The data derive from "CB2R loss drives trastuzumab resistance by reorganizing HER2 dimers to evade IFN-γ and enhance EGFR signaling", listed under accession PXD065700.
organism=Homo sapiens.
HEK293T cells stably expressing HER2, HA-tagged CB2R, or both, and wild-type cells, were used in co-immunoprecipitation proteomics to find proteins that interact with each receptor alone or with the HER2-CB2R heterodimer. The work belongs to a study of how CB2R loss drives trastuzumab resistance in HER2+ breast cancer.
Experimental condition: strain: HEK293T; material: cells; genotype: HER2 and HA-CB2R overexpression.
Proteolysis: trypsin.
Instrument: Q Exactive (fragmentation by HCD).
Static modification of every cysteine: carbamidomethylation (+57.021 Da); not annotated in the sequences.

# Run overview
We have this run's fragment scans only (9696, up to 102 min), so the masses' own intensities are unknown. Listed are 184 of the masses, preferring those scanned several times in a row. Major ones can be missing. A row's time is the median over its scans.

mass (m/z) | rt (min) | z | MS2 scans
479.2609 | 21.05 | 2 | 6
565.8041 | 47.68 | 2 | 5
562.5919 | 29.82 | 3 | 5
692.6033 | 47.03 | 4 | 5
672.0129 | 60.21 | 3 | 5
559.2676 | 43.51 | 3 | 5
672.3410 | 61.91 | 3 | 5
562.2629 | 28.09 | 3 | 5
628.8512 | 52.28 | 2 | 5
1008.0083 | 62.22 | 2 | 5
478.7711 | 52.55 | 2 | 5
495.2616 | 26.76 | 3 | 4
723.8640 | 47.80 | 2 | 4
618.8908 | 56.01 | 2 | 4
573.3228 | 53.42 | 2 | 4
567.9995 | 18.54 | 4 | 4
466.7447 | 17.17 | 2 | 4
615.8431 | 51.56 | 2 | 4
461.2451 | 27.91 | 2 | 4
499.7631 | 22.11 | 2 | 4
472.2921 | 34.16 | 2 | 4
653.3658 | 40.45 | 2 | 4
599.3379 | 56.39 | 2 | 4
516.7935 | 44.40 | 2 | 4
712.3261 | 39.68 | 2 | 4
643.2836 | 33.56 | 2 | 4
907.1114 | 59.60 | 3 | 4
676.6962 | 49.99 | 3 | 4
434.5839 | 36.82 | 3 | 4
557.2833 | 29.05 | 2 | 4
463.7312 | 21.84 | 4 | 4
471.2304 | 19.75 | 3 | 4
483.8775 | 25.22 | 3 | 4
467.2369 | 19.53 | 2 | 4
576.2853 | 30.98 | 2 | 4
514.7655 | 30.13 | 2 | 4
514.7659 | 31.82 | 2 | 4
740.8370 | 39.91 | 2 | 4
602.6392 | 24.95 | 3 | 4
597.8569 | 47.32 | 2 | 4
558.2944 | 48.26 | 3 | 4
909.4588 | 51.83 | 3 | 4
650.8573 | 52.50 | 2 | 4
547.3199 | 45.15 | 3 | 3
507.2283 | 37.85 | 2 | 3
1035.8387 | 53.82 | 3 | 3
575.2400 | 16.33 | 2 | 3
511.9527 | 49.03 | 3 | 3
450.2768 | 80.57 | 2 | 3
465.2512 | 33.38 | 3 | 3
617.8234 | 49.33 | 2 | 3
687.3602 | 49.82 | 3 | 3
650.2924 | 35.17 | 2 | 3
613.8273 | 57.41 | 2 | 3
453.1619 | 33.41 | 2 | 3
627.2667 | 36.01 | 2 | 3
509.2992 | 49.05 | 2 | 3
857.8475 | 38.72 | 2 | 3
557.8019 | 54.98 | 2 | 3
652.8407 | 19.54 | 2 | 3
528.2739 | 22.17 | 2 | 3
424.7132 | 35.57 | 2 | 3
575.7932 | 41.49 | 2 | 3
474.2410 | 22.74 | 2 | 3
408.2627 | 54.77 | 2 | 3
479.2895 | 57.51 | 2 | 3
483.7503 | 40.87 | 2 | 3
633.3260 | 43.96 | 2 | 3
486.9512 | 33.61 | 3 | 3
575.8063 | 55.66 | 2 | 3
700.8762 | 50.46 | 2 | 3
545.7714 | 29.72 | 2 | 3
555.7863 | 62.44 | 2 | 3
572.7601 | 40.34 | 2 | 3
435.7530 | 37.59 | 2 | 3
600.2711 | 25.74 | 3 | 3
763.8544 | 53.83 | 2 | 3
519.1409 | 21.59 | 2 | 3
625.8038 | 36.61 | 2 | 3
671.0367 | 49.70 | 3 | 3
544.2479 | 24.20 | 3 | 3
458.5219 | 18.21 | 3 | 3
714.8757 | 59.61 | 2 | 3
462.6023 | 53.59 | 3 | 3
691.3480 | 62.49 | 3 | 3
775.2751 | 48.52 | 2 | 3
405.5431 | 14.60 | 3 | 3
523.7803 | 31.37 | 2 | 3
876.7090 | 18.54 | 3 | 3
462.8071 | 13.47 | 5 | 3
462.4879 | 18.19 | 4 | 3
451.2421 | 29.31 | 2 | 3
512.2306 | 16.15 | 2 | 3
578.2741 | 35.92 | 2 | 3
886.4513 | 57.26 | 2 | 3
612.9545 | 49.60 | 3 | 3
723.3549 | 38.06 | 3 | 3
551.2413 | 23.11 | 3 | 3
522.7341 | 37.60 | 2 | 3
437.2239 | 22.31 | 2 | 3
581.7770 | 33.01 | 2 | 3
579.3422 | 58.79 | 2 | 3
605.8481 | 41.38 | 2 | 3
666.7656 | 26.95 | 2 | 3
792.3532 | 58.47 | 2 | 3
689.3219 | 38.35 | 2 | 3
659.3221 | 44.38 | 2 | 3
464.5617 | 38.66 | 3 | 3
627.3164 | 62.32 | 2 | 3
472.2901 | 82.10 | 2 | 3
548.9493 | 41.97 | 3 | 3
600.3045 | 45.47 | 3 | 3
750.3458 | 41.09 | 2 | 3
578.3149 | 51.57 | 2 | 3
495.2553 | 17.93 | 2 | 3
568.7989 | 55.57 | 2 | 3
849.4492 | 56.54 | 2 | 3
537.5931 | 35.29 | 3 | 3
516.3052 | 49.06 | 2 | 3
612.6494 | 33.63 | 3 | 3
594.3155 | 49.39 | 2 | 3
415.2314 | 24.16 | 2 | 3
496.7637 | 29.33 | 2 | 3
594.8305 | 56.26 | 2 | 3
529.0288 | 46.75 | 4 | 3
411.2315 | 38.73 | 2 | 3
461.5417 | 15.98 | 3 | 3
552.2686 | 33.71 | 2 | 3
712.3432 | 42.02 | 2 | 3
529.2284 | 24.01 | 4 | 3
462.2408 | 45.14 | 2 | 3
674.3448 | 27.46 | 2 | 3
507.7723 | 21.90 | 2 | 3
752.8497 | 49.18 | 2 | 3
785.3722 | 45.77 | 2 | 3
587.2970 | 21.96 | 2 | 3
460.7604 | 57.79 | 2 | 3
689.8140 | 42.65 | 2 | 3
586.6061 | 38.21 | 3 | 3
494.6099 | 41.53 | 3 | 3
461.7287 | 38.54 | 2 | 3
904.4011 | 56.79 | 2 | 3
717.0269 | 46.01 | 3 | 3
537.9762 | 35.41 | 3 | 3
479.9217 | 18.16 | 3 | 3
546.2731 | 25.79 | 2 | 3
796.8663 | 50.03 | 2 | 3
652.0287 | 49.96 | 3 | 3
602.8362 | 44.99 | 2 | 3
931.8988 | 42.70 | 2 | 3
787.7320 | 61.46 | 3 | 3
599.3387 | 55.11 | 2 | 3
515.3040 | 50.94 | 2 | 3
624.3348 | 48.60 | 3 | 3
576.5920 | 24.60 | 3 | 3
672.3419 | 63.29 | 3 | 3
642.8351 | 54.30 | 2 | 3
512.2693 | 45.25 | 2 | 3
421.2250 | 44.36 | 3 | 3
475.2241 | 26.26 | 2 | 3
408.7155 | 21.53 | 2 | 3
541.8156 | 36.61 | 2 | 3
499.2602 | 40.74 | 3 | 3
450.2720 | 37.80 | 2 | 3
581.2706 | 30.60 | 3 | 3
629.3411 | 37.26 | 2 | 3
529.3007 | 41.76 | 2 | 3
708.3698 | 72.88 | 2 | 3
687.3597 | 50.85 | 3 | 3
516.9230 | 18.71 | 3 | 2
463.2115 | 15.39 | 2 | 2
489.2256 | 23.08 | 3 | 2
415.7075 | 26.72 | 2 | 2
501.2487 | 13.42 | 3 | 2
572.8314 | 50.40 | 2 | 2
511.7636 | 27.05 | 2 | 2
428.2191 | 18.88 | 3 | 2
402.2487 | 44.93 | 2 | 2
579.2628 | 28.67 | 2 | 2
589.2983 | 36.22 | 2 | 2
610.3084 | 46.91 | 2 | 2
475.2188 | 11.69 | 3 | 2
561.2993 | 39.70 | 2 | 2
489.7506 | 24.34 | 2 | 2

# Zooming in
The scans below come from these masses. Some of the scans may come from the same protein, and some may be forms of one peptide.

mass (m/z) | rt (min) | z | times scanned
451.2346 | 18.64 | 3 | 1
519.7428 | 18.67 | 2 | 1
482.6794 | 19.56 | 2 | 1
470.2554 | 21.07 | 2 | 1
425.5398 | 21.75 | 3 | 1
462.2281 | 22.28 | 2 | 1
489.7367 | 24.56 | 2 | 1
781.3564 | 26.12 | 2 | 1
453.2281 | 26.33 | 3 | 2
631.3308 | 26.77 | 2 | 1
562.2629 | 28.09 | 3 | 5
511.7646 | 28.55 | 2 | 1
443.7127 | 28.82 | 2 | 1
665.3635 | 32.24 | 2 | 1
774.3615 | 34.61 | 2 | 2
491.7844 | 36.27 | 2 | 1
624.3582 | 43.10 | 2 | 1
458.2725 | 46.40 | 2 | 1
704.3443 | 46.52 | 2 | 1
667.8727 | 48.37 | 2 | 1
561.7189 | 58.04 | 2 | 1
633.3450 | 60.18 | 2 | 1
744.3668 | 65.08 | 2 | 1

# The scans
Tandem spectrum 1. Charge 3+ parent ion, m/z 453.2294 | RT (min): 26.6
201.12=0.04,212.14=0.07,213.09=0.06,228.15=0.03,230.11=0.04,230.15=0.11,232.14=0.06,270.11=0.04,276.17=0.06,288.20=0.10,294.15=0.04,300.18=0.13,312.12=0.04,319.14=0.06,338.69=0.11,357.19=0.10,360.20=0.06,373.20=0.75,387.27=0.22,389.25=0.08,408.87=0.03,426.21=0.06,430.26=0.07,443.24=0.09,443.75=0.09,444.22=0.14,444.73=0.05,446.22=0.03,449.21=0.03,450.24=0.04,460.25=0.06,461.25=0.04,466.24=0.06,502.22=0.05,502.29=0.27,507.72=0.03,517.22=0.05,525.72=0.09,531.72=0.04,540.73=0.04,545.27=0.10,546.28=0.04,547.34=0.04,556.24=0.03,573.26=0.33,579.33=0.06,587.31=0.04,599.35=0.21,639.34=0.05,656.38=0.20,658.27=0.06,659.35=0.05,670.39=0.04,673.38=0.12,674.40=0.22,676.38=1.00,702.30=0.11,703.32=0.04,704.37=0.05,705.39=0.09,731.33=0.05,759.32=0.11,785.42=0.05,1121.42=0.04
Candidate: RAESEEGPDVLR
Match confidence: very strong
From: Protein transport protein Sec23B (SEC23B, Q15437)
Fragment assignments: 228.15 b2, 270.11 int. GPD, 288.20 y2, 300.18 y5²⁺, 357.19 b3, 387.27 y3, 426.21 b4-H2O, 444.22 b4, 449.21 y8-NH3²⁺, 502.29 y4, 545.27 a5, 556.24 b5-NH3, 573.26 b5, 599.35 y5, 639.34 y6-NH3, 656.38 y6, 702.30 b6, 731.33 a7, 759.32 b7, 785.42 y7

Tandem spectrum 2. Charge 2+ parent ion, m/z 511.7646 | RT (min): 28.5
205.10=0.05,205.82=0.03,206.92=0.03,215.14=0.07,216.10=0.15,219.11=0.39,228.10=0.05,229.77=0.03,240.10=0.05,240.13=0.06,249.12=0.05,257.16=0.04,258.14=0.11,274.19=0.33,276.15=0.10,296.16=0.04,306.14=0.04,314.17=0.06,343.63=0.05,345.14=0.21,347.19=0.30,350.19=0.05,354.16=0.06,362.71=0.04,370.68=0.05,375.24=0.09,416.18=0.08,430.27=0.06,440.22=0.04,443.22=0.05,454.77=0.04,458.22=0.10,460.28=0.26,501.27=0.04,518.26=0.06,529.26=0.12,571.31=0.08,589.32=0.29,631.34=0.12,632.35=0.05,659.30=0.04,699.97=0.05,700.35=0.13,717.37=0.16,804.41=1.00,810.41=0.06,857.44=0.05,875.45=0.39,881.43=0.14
Candidate: FASQEIAEK
Match confidence: weak
Also possible: FASQELAEK [weak]
The I/L forms fit the peaks equally well.
From: Heterogeneous nuclear ribonucleoprotein H (HNRNPH1, P31943) (or a close relative)
Fragment assignments, taking the likeliest candidate: 216.10 int. SQ, 219.11 b2, 258.14 y2-H2O, 276.15 y2, 296.16 int. EIA-H2O, 306.14 b3, 314.17 int. EIA, 345.14 int. SQE, 347.19 y3, 350.19 y6-H2O²⁺, 416.18 int. ASQE, 458.22 int. SQEI, 460.28 y4, 571.31 y5-H2O, 589.32 y5, 659.30 b6-NH3, 700.35 y6-NH3, 717.37 y6, 804.41 y7, 857.44 y8-H2O, 875.45 y8

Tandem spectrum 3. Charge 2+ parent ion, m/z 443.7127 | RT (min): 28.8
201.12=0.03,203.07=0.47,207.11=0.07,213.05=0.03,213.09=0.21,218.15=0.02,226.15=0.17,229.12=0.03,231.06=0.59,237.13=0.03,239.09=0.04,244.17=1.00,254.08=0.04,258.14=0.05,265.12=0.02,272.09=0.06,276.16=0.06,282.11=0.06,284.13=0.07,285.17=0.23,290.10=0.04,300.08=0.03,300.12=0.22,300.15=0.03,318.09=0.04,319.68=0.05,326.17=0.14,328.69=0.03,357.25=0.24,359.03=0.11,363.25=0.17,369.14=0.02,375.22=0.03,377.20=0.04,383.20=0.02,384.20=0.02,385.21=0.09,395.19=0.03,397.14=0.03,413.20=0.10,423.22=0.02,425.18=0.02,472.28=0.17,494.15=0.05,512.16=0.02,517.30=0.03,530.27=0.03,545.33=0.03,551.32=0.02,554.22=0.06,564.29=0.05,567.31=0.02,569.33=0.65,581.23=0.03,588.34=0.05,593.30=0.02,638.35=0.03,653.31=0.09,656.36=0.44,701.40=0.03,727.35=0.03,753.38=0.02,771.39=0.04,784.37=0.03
Candidate: DDSPDLPK
Match confidence: very strong
From: Albumin (ALB, P02769, Bos taurus), a common contaminant
Fragment assignments: 201.12 int. DL-CO, 203.07 a2, 213.05 b2-H2O, 213.09 int. PD, 226.15 y2-H2O, 229.12 int. DL, 231.06 b2, 244.17 y2, 282.11 int. DSP-H2O, 285.17 y5²⁺, 290.10 a3, 300.08 b3-H2O, 300.12 int. DSP, 318.09 b3, 319.68 y6-H2O²⁺, 326.17 int. PDL, 328.69 y6²⁺, 357.25 y3, 397.14 b4-H2O, 413.20 int. SPDL, 423.22 int. PDLP, 472.28 y4, 512.16 b5-H2O, 551.32 y5-H2O, 569.33 y5, 638.35 y6-H2O, 656.36 y6, 753.38 y7-H2O, 771.39 y7

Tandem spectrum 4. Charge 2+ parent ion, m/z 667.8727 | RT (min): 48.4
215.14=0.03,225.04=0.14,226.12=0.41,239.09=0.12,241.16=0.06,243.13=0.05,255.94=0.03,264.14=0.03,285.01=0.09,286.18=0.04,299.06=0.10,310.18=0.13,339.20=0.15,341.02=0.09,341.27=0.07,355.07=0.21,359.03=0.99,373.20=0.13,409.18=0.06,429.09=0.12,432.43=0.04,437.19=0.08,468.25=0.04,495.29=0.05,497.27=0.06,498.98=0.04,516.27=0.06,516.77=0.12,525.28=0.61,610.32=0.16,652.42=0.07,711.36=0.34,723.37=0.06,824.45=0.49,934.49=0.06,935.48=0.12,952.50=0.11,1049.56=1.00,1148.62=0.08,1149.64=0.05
Candidate: SVVPQLTGGSVYK
Match confidence: very strong
From: Protein transport protein Sec24C (SEC24C, P53992)
Fragment assignments: 215.14 int. LT, 226.12 int. PQ, 286.18 b3, 310.18 y2, 339.20 int. PQL, 468.25 y9-NH3²⁺, 497.27 int. PQLTG, 516.27 y10-H2O²⁺, 516.77 y10-NH3²⁺, 525.28 y10²⁺, 610.32 y6, 711.36 y7, 824.45 y8, 934.49 y9-H2O, 935.48 y9-NH3, 952.50 y9, 1049.56 y10, 1148.62 y11

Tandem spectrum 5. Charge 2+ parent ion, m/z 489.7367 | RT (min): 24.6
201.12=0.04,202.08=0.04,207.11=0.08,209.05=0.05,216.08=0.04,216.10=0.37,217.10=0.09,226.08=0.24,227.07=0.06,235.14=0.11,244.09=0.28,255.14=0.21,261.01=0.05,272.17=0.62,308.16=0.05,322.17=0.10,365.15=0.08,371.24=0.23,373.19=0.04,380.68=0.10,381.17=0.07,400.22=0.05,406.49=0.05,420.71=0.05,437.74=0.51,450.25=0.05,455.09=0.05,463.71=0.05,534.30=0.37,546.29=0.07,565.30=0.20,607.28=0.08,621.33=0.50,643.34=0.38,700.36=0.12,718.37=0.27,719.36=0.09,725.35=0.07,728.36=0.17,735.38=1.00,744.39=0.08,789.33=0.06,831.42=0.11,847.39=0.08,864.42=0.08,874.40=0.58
Candidate: NENSYVPR
Match confidence: very strong
From: Transferrin receptor protein 1 (TFRC, P02786)
Fragment assignments: 202.08 int. NS, 216.10 a2, 226.08 b2-H2O, 227.07 b2-NH3, 244.09 b2, 255.14 y2-NH3, 272.17 y2, 365.15 int. NSY, 371.24 y3, 534.30 y4, 621.33 y5, 735.38 y6, 847.39 y7-NH3, 864.42 y7

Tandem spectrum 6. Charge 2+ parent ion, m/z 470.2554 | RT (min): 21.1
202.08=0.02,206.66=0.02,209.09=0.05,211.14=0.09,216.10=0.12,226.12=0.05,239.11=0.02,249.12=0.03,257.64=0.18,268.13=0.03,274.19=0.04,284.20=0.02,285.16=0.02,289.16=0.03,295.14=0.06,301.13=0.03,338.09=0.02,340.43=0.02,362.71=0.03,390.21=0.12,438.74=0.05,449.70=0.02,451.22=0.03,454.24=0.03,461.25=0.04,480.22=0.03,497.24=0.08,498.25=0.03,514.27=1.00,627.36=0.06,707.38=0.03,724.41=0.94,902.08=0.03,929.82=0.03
Candidate: NTPIPQGGR
Match confidence: very strong
From: Protein transport protein Sec23B (SEC23B, Q15437)
Fragment assignments: 211.14 int. PI, 216.10 b2, 226.12 int. PQ, 249.12 y5-NH3²⁺, 257.64 y5²⁺, 285.16 a3, 289.16 y3, 295.14 b3-H2O, 362.71 y7²⁺, 461.25 p-H2O²⁺, 497.24 y5-NH3, 514.27 y5, 627.36 y6, 707.38 y7-NH3, 724.41 y7

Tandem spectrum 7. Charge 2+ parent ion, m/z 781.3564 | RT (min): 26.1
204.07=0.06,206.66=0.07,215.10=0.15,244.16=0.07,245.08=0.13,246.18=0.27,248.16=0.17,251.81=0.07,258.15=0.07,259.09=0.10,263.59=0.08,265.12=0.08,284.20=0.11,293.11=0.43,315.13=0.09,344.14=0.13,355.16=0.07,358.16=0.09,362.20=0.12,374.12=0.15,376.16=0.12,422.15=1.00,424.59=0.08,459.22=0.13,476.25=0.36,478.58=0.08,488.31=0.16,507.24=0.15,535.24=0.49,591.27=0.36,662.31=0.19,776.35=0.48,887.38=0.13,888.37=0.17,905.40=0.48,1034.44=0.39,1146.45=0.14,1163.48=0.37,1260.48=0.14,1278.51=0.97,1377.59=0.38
Candidate: LAVDEEENADNNTK
Match confidence: very strong
From: Transferrin receptor protein 1 (TFRC, P02786)
Fragment assignments: 215.10 int. VD, 245.08 int. DE, 248.16 y2, 259.09 int. EE, 284.20 b3, 344.14 int. VDE, 362.20 y3, 374.12 int. DEE, 459.22 y4-NH3, 476.25 y4, 591.27 y5, 662.31 y6, 776.35 y7, 887.38 y8-H2O, 888.37 y8-NH3, 905.40 y8, 1034.44 y9, 1146.45 y10-NH3, 1163.48 y10, 1278.51 y11, 1377.59 y12

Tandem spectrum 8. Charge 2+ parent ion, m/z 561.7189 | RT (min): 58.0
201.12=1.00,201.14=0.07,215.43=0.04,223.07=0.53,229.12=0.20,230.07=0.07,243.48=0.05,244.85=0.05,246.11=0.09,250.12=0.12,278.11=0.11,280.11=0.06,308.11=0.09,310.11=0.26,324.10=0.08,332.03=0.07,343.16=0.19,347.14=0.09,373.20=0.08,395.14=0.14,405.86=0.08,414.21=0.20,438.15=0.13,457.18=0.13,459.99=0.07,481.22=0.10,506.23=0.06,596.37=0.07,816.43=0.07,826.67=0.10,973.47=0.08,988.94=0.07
Candidate: DLNYCFSGM[+15.9949]
Match confidence: very strong
From: Heterogeneous nuclear ribonucleoprotein H (HNRNPH1, P31943) (or a close relative)
Fragment assignments: 201.12 a2, 223.07 y2, 229.12 b2, 246.11 y3-CH4SO, 250.12 int. NY-CO, 278.11 int. NY, 280.11 int. CF-CO, 308.11 int. CF, 310.11 y3, 324.10 int. YC, 343.16 b3, 438.15 int. NYC, 457.18 y4, 506.23 b4

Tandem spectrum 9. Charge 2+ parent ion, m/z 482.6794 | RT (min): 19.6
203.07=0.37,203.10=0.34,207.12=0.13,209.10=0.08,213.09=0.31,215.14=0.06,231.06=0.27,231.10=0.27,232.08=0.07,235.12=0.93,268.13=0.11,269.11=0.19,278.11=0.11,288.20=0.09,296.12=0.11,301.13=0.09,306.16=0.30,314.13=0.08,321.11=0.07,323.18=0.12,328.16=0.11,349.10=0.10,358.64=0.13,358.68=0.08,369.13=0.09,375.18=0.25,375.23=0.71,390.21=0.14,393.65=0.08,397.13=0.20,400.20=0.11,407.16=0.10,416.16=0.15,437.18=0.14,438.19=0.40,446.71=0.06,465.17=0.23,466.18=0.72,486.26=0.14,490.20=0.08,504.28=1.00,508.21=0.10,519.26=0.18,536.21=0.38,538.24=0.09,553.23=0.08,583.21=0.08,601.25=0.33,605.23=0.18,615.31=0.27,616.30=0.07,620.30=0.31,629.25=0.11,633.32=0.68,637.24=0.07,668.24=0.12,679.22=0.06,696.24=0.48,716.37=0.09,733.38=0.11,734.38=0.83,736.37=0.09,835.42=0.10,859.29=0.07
Candidate: DDPHACYS
Match confidence: very strong
From: Albumin (ALB, P02769, Bos taurus), a common contaminant
Fragment assignments: 203.07 a2, 231.06 b2, 269.11 y2, 358.64 y6-H2O²⁺, 416.16 y7-H2O²⁺, 437.18 a4, 465.17 b4, 508.21 a5, 536.21 b5, 637.24 y5, 668.24 a6, 696.24 b6, 859.29 b7

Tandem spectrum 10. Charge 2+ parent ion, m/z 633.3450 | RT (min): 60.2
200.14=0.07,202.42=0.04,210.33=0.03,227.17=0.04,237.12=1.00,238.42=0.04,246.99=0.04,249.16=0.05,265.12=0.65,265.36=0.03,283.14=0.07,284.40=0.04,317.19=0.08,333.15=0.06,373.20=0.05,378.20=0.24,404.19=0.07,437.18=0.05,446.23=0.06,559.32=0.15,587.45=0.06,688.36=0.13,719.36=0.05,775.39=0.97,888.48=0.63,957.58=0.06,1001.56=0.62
Candidate: TYLISELEAAR
Match confidence: very strong
From: Protein FAM98A (FAM98A, Q8NCA5)
Fragment assignments: 227.17 int. LI, 237.12 a2, 265.12 b2, 317.19 y3, 378.20 b3, 446.23 y4, 559.32 y5, 688.36 y6, 775.39 y7, 888.48 y8, 1001.56 y9

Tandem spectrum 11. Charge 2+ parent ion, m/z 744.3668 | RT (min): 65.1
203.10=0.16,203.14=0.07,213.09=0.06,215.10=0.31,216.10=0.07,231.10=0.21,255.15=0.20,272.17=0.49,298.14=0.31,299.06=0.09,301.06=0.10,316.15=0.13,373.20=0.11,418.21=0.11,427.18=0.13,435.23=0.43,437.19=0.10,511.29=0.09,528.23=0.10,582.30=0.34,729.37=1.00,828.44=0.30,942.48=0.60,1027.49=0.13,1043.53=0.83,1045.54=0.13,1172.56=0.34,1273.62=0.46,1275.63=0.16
Candidate: DVTETNVFFYPR
Match confidence: very strong
From: Protein transport protein Sec24C (SEC24C, P53992)
Fragment assignments: 203.10 int. TE-CO, 213.09 int. TE-H2O, 215.10 b2, 216.10 int. TN, 231.10 int. TE, 255.15 y2-NH3, 272.17 y2, 298.14 b3-H2O, 316.15 b3, 418.21 y3-NH3, 427.18 b4-H2O, 435.23 y3, 528.23 b5-H2O, 582.30 y4, 729.37 y5, 828.44 y6, 942.48 y7, 1043.53 y8, 1172.56 y9, 1273.62 y10

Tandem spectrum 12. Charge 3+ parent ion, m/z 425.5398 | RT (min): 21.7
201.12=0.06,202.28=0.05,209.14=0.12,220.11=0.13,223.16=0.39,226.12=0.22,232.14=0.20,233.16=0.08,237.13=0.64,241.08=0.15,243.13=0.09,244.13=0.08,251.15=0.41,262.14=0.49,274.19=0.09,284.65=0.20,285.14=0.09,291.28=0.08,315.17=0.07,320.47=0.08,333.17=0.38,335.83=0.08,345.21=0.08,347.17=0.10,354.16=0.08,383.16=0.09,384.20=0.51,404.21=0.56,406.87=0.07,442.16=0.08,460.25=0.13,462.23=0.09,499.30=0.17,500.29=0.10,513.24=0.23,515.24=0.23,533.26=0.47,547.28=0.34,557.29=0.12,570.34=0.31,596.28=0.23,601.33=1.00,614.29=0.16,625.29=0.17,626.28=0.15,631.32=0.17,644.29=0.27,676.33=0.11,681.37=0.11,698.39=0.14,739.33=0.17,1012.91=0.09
Candidate: VHFETQEAADK
Match confidence: very strong
From: Polyadenylate-binding protein 4 (PABPC4, Q13310)
Fragment assignments: 209.14 a2, 237.13 b2, 244.13 y2-H2O, 262.14 y2, 285.14 int. HF, 315.17 y3-H2O, 333.17 y3, 384.20 b3, 404.21 y4, 513.24 b4, 515.24 y5-H2O, 533.26 y5, 596.28 b5-H2O, 614.29 b5, 644.29 y6-NH3

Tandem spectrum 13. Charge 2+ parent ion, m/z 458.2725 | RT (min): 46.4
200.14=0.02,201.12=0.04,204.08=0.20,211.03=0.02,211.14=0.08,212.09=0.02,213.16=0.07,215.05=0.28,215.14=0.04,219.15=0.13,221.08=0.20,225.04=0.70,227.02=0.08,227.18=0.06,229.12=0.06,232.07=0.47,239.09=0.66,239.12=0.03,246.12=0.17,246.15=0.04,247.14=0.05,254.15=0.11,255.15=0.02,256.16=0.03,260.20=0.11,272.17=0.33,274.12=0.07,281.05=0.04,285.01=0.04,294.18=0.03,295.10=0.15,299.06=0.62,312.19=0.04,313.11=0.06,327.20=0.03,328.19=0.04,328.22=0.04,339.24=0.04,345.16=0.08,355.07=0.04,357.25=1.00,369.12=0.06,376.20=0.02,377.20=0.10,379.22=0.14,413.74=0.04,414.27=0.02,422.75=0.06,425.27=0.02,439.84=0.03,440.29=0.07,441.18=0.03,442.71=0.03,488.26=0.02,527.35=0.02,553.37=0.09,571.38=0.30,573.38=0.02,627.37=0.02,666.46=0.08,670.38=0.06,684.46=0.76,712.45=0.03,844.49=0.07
Candidate: ACLLTPLK
Match confidence: very strong
From: Protein transport protein Sec23B (SEC23B, Q15437)
Fragment assignments: 204.08 a2, 232.07 b2, 260.20 y2, 294.18 int. LTP-H2O, 312.19 int. LTP, 328.22 int. LLT, 339.24 y3-H2O, 345.16 b3, 357.25 y3, 413.74 y7-H2O²⁺, 422.75 y7²⁺, 425.27 int. LLTP, 440.29 y4-H2O, 488.26 int. CLLT, 553.37 y5-H2O, 571.38 y5, 666.46 y6-H2O, 684.46 y6, 844.49 y7

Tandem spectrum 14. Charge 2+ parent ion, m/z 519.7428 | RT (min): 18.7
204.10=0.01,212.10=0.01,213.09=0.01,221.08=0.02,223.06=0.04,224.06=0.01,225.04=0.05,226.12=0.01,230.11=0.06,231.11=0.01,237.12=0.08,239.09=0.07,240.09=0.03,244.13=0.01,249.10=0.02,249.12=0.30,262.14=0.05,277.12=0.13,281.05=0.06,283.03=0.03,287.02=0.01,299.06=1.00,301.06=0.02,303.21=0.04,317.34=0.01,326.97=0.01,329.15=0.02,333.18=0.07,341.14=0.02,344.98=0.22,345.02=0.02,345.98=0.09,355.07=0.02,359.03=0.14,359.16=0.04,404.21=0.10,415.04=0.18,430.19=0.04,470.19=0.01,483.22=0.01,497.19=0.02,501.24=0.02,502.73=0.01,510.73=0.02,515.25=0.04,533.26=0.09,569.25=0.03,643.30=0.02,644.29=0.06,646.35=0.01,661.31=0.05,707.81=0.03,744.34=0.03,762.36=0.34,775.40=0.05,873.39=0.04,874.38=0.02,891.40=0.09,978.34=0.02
Compared with scan 12, this peptide measures about 236.13 Da lighter. The peaks in common include scan 12's y2, y3, y4 and y5. Shifted by that mass: scan 12's b4 to 277.12 (b2 here).
Candidate: FETQEAADK
Match confidence: very strong
From: Polyadenylate-binding protein 4 (PABPC4, Q13310)
Fragment assignments: 244.13 y2-H2O, 249.12 a2, 262.14 y2, 277.12 b2, 329.15 int. QEA, 333.18 y3, 341.14 int. ETQ-H2O, 359.16 int. ETQ, 404.21 y4, 430.19 int. TQEA, 510.73 p-H2O²⁺, 515.25 y5-H2O, 533.26 y5, 643.30 y6-H2O, 644.29 y6-NH3, 661.31 y6, 744.34 y7-H2O, 762.36 y7, 873.39 y8-H2O, 874.38 y8-NH3, 891.40 y8

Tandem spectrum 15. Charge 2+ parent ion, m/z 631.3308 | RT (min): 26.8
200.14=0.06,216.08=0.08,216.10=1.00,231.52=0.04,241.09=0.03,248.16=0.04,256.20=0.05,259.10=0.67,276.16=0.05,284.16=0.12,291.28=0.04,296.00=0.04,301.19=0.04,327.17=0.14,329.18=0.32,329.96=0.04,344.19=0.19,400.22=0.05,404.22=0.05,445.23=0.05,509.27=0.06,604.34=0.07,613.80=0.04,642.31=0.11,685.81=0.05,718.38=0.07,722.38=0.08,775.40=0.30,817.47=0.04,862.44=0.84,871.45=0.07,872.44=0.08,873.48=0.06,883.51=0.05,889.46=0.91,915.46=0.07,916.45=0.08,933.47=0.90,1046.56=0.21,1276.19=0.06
Candidate: TNIASGNSLQTR
Match confidence: very strong
From: Importin subunit alpha-5 (KPNA1, P52294)
Fragment assignments: 216.10 b2, 241.09 int. SGN-H2O, 259.10 int. SGN, 276.16 y2, 301.19 a3, 329.18 b3, 400.22 b4, 404.22 y3, 604.34 y5, 718.38 y6, 775.40 y7, 862.44 y8, 915.46 y9-H2O, 916.45 y9-NH3, 933.47 y9, 1046.56 y10

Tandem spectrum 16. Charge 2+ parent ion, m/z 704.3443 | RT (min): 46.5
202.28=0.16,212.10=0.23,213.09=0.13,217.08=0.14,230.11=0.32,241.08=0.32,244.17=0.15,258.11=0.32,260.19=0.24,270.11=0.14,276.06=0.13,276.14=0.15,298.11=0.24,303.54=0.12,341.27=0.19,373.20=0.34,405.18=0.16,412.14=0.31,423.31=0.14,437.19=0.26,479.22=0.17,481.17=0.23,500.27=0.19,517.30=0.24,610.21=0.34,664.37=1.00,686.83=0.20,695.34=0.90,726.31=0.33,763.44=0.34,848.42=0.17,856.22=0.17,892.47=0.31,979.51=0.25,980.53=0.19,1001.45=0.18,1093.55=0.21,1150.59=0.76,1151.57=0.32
Candidate: QEGGGSEVFQELK
Match confidence: very strong
From: Protein FAM98A (FAM98A, Q8NCA5)
Fragment assignments: 217.08 int. SE, 230.11 a2, 241.08 b2-NH3, 258.11 b2, 260.19 y2, 276.14 int. FQ, 298.11 b3-NH3, 405.18 int. FQE, 412.14 b5-NH3, 500.27 y4-NH3, 517.30 y4, 664.37 y5, 695.34 p-H2O²⁺, 726.31 b8-H2O, 763.44 y6, 892.47 y7, 979.51 y8, 1001.45 b10-H2O, 1093.55 y10, 1150.59 y11

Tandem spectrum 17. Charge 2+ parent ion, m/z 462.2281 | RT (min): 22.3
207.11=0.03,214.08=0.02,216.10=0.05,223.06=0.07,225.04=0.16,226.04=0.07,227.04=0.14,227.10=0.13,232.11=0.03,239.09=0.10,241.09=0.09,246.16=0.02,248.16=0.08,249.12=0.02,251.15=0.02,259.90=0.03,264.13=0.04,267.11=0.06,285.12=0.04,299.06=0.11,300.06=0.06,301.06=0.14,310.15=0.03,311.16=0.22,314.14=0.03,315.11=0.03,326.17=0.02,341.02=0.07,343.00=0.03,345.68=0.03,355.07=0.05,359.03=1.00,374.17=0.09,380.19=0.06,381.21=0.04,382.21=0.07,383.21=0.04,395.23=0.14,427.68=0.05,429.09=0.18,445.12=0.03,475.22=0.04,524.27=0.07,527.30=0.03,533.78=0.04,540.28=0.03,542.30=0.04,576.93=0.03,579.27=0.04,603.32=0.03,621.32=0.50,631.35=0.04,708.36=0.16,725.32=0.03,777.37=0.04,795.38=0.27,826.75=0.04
Candidate: GASSPEFTK
Match confidence: very strong
From: Protein FAM98A (FAM98A, Q8NCA5)
Fragment assignments: 216.10 b3, 248.16 y2, 285.12 b4-H2O, 311.16 y5²⁺, 314.14 int. SPE, 345.68 y6-H2O²⁺, 374.17 int. PEF, 395.23 y3, 475.22 int. PEFT, 524.27 y4, 603.32 y5-H2O, 621.32 y5, 708.36 y6, 777.37 y7-H2O, 795.38 y7

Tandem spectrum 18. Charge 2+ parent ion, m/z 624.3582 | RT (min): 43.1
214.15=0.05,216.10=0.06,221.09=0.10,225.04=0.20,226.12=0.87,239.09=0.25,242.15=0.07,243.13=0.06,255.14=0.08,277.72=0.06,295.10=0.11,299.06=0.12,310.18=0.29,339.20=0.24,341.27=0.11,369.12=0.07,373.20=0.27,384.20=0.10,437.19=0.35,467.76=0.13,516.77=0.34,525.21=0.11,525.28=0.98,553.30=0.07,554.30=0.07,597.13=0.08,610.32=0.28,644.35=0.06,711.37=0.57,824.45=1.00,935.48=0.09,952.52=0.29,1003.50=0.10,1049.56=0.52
Relative to scan 4, this peptide measures about 87.03 Da lighter. The peaks in common include scan 4's y2, y6, y7, y8, y9, y10 and y10²⁺.
Candidate: VVPQLTGGSVYK
Match confidence: very strong
From: Protein transport protein Sec24C (SEC24C, P53992)
Fragment assignments: 214.15 int. QL-CO, 216.10 int. TGG, 226.12 int. PQ, 242.15 int. QL, 310.18 y2, 339.20 int. PQL, 467.76 y9-H2O²⁺, 516.77 y10-NH3²⁺, 525.28 y10²⁺, 553.30 y5, 610.32 y6, 711.37 y7, 824.45 y8, 935.48 y9-NH3, 952.52 y9, 1049.56 y10

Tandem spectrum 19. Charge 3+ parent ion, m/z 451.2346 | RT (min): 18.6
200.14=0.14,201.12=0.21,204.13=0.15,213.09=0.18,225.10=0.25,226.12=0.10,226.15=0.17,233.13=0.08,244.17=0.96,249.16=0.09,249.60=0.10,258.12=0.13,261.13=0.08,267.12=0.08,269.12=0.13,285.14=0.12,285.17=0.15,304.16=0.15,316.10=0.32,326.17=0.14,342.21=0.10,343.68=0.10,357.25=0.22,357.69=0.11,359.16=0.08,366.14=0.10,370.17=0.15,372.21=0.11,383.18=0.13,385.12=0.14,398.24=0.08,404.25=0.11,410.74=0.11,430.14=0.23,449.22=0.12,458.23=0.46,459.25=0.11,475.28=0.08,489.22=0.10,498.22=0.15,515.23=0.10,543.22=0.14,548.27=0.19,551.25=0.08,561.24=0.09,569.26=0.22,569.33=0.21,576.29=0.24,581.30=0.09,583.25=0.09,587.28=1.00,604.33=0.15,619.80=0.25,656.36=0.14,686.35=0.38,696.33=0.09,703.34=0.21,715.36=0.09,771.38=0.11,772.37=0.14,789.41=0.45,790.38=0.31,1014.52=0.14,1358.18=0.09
Compared with scan 3, this peptide measures about 465.27 Da heavier. The peaks in common include scan 3's y2, y3, y5, y5²⁺, y6 and y7. Moved by the same mass: scan 3's b2 to 696.33 (b6 here).
Candidate: LSHKDDSPDLPK
Match confidence: very strong
From: Albumin (ALB, P02769, Bos taurus), a common contaminant
Fragment assignments: 201.12 b2, 226.15 y2-H2O, 244.17 y2, 285.17 y5²⁺, 326.17 int. PDL, 357.25 y3, 359.16 int. KDD, 383.18 b7-H2O²⁺, 489.22 b9-H2O²⁺, 498.22 b9²⁺, 569.33 y5, 576.29 y10²⁺, 581.30 b5, 619.80 y11²⁺, 656.36 y6, 696.33 b6, 771.38 y7, 1014.52 y9

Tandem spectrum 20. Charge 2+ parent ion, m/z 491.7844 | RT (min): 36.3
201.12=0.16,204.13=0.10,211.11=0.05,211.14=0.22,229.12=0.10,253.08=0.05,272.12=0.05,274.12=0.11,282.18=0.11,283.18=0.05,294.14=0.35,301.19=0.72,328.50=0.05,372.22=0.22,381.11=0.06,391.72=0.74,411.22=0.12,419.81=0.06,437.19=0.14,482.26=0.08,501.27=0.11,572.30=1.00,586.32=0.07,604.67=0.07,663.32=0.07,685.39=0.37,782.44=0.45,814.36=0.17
Candidate: SLPIAEAPGK
Match confidence: very strong
From: Protein transport protein Sec24C (SEC24C, P53992)
Fragment assignments: 201.12 b2, 204.13 y2, 211.14 int. LP, 272.12 int. AEA, 282.18 int. PIA, 283.18 y3-H2O, 301.19 y3, 372.22 y4, 391.72 y8²⁺, 411.22 int. PIAE, 482.26 int. PIAEA, 501.27 y5, 572.30 y6, 685.39 y7, 782.44 y8

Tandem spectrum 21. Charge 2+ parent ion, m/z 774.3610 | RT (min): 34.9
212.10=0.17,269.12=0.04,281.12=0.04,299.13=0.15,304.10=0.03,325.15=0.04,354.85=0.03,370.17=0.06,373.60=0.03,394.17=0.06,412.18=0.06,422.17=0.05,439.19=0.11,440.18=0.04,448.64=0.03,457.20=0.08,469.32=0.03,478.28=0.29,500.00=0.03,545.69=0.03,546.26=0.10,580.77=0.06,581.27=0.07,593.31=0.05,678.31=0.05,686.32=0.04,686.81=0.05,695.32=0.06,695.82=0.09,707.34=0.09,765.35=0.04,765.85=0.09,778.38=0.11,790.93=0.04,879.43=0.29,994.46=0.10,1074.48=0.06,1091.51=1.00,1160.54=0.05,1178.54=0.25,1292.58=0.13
Candidate: TGPNSPDTANDGFVR
Match confidence: very strong
From: Heterogeneous nuclear ribonucleoprotein H (HNRNPH1, P31943) (or a close relative)
Fragment assignments: 212.10 int. PN, 269.12 int. GPN, 281.12 int. PNS-H2O, 299.13 int. PNS, 370.17 b4, 439.19 b5-H2O, 440.18 b5-NH3, 457.20 b5, 478.28 y4, 546.26 y10²⁺, 580.77 y11-H2O²⁺, 581.27 y11-H2O²⁺ M+1, 593.31 y5, 686.81 y13-NH3²⁺, 695.32 y13²⁺, 695.82 y13²⁺ M+1, 707.34 y6, 765.35 p-H2O²⁺, 765.85 p-NH3²⁺, 778.38 y7, 879.43 y8, 994.46 y9, 1074.48 y10-NH3, 1091.51 y10, 1160.54 y11-H2O, 1178.54 y11, 1292.58 y12

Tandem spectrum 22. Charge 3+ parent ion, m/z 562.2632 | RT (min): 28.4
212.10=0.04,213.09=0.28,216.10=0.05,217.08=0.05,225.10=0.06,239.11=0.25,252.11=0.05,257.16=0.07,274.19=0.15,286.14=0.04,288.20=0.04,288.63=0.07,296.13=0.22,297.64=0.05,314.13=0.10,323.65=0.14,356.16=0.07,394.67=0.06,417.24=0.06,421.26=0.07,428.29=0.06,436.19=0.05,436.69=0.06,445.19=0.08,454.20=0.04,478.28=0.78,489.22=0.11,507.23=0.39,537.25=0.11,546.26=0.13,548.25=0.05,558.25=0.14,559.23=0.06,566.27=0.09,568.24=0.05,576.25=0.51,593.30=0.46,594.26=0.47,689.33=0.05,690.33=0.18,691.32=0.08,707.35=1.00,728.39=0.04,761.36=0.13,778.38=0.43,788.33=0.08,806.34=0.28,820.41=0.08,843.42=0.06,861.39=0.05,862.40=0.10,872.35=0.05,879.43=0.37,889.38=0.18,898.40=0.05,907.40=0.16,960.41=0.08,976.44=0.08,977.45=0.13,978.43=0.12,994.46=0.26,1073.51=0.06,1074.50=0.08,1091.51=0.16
Compared with scan 21, this peptide measures about 137.06 Da heavier. The peaks in common include scan 21's y4, y5, y6, y7, y8, y9, y10 and y10²⁺. Moved by the same mass: that scan's b4 to 507.23 (b5 here), b5 to 594.26 (b6 here).
Candidate: HTGPNSPDTANDGFVR
Match confidence: very strong
From: Heterogeneous nuclear ribonucleoprotein H (HNRNPH1, P31943) (or a close relative)
Fragment assignments: 212.10 int. PN, 213.09 int. PD, 217.08 int. DT, 239.11 b2, 257.16 y2-NH3, 274.19 y2, 288.63 b6-H2O²⁺, 296.13 int. PDT-H2O, 297.64 b6²⁺, 314.13 int. PDT, 356.16 int. GPNS, 394.67 b8-H2O²⁺, 421.26 y3, 445.19 b9-H2O²⁺, 454.20 b9²⁺, 478.28 y4, 489.22 b5-H2O, 507.23 b5, 537.25 y10-H2O²⁺, 546.26 y10²⁺, 566.27 a6, 576.25 b6-H2O, 593.30 y5, 594.26 b6, 690.33 y6-NH3, 691.32 b7, 707.35 y6, 761.36 y7-NH3, 778.38 y7, 788.33 b8-H2O, 806.34 b8, 879.43 y8, 889.38 b9-H2O, 960.41 b10-H2O, 976.44 y9-H2O, 978.43 b10, 994.46 y9, 1073.51 y10-H2O, 1091.51 y10

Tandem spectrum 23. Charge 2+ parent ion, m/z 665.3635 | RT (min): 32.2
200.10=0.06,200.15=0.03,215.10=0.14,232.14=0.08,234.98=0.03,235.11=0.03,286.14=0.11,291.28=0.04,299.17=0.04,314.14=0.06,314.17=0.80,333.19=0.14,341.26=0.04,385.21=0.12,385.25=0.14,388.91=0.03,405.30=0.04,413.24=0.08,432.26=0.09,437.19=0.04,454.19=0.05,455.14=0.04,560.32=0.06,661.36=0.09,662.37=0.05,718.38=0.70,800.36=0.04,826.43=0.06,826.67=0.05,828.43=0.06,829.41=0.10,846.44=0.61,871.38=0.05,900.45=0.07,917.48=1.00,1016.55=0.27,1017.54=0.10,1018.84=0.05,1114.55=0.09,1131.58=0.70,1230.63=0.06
Candidate: VVDVAQGTQVTGR
Match confidence: very strong
From: Proliferation-associated protein 2G4 (PA2G4, Q9UQ80)
Fragment assignments: 200.10 int. AQ, 215.10 int. VD, 232.14 y2, 286.14 int. DVA, 299.17 int. VAQ, 314.17 b3, 333.19 y3, 385.21 int. VDVA, 385.25 a4, 413.24 b4, 432.26 y4, 560.32 y5, 661.36 y6, 718.38 y7, 828.43 y8-H2O, 829.41 y8-NH3, 846.44 y8, 900.45 y9-NH3, 917.48 y9, 1016.55 y10, 1114.55 y11-NH3, 1131.58 y11

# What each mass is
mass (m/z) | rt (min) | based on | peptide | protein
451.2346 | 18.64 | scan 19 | LSHKDDSPDLPK | ALB of Bos taurus, a contaminant
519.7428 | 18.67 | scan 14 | FETQEAADK | PABPC4
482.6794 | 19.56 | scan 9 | DDPHACYS | ALB of Bos taurus, a contaminant
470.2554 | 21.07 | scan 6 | NTPIPQGGR | SEC23B
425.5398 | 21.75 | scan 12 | VHFETQEAADK | PABPC4
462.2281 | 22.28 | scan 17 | GASSPEFTK | FAM98A
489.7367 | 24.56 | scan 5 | NENSYVPR | TFRC
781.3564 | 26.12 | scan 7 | LAVDEEENADNNTK | TFRC
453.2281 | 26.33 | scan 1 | RAESEEGPDVLR | SEC23B
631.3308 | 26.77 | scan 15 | TNIASGNSLQTR | KPNA1
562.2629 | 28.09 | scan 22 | HTGPNSPDTANDGFVR | HNRNPH1 (or a close relative)
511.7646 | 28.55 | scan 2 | FASQEIAEK (I or L uncertain) | HNRNPH1 (or a close relative)
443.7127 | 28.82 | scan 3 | DDSPDLPK | ALB of Bos taurus, a contaminant
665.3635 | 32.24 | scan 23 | VVDVAQGTQVTGR | PA2G4
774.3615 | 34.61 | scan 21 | TGPNSPDTANDGFVR | HNRNPH1 (or a close relative)
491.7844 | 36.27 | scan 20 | SLPIAEAPGK | SEC24C
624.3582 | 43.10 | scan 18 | VVPQLTGGSVYK | SEC24C
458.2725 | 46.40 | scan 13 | ACLLTPLK | SEC23B
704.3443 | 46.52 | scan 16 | QEGGGSEVFQELK | FAM98A
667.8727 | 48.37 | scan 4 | SVVPQLTGGSVYK | SEC24C
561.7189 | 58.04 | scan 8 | DLNYCFSGM[+15.9949] | HNRNPH1 (or a close relative)
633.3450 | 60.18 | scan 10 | TYLISELEAAR | FAM98A
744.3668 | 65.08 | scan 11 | DVTETNVFFYPR | SEC24C

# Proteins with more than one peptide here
- Scans 1, 6 and 13: 3 peptides of Protein transport protein Sec23B (SEC23B, Q15437). These scans cover residues 39-46, 470-478 and 535-546 of its 767 residues.
- Scans 2, 8, 21 and 22: 4 peptides of Heterogeneous nuclear ribonucleoprotein H (HNRNPH1, P31943). These scans cover residues 99-114, 159-167 and 263-271 of its 449 residues. Each could also come from a close relative.
- Scans 3, 9 and 19: 3 peptides of Albumin (ALB, P02769, Bos taurus), a common contaminant. These scans cover residues 127-138 and 387-394 of its 607 residues.
- Scans 4, 11, 18 and 20: 4 peptides of Protein transport protein Sec24C (SEC24C, P53992). These scans cover residues 645-654, 710-722 and 939-950 of its 1094 residues.
- Scans 5 and 7: 2 peptides of Transferrin receptor protein 1 (TFRC, P02786). These scans cover residues 40-53 and 148-155 of its 760 residues.
- Scans 10, 16 and 17: 3 peptides of Protein FAM98A (FAM98A, Q8NCA5). These scans cover residues 36-44, 113-123 and 135-147 of its 518 residues.
- Scans 12 and 14: 2 peptides of Polyadenylate-binding protein 4 (PABPC4, Q13310). These scans cover residues 143-153 of its 644 residues.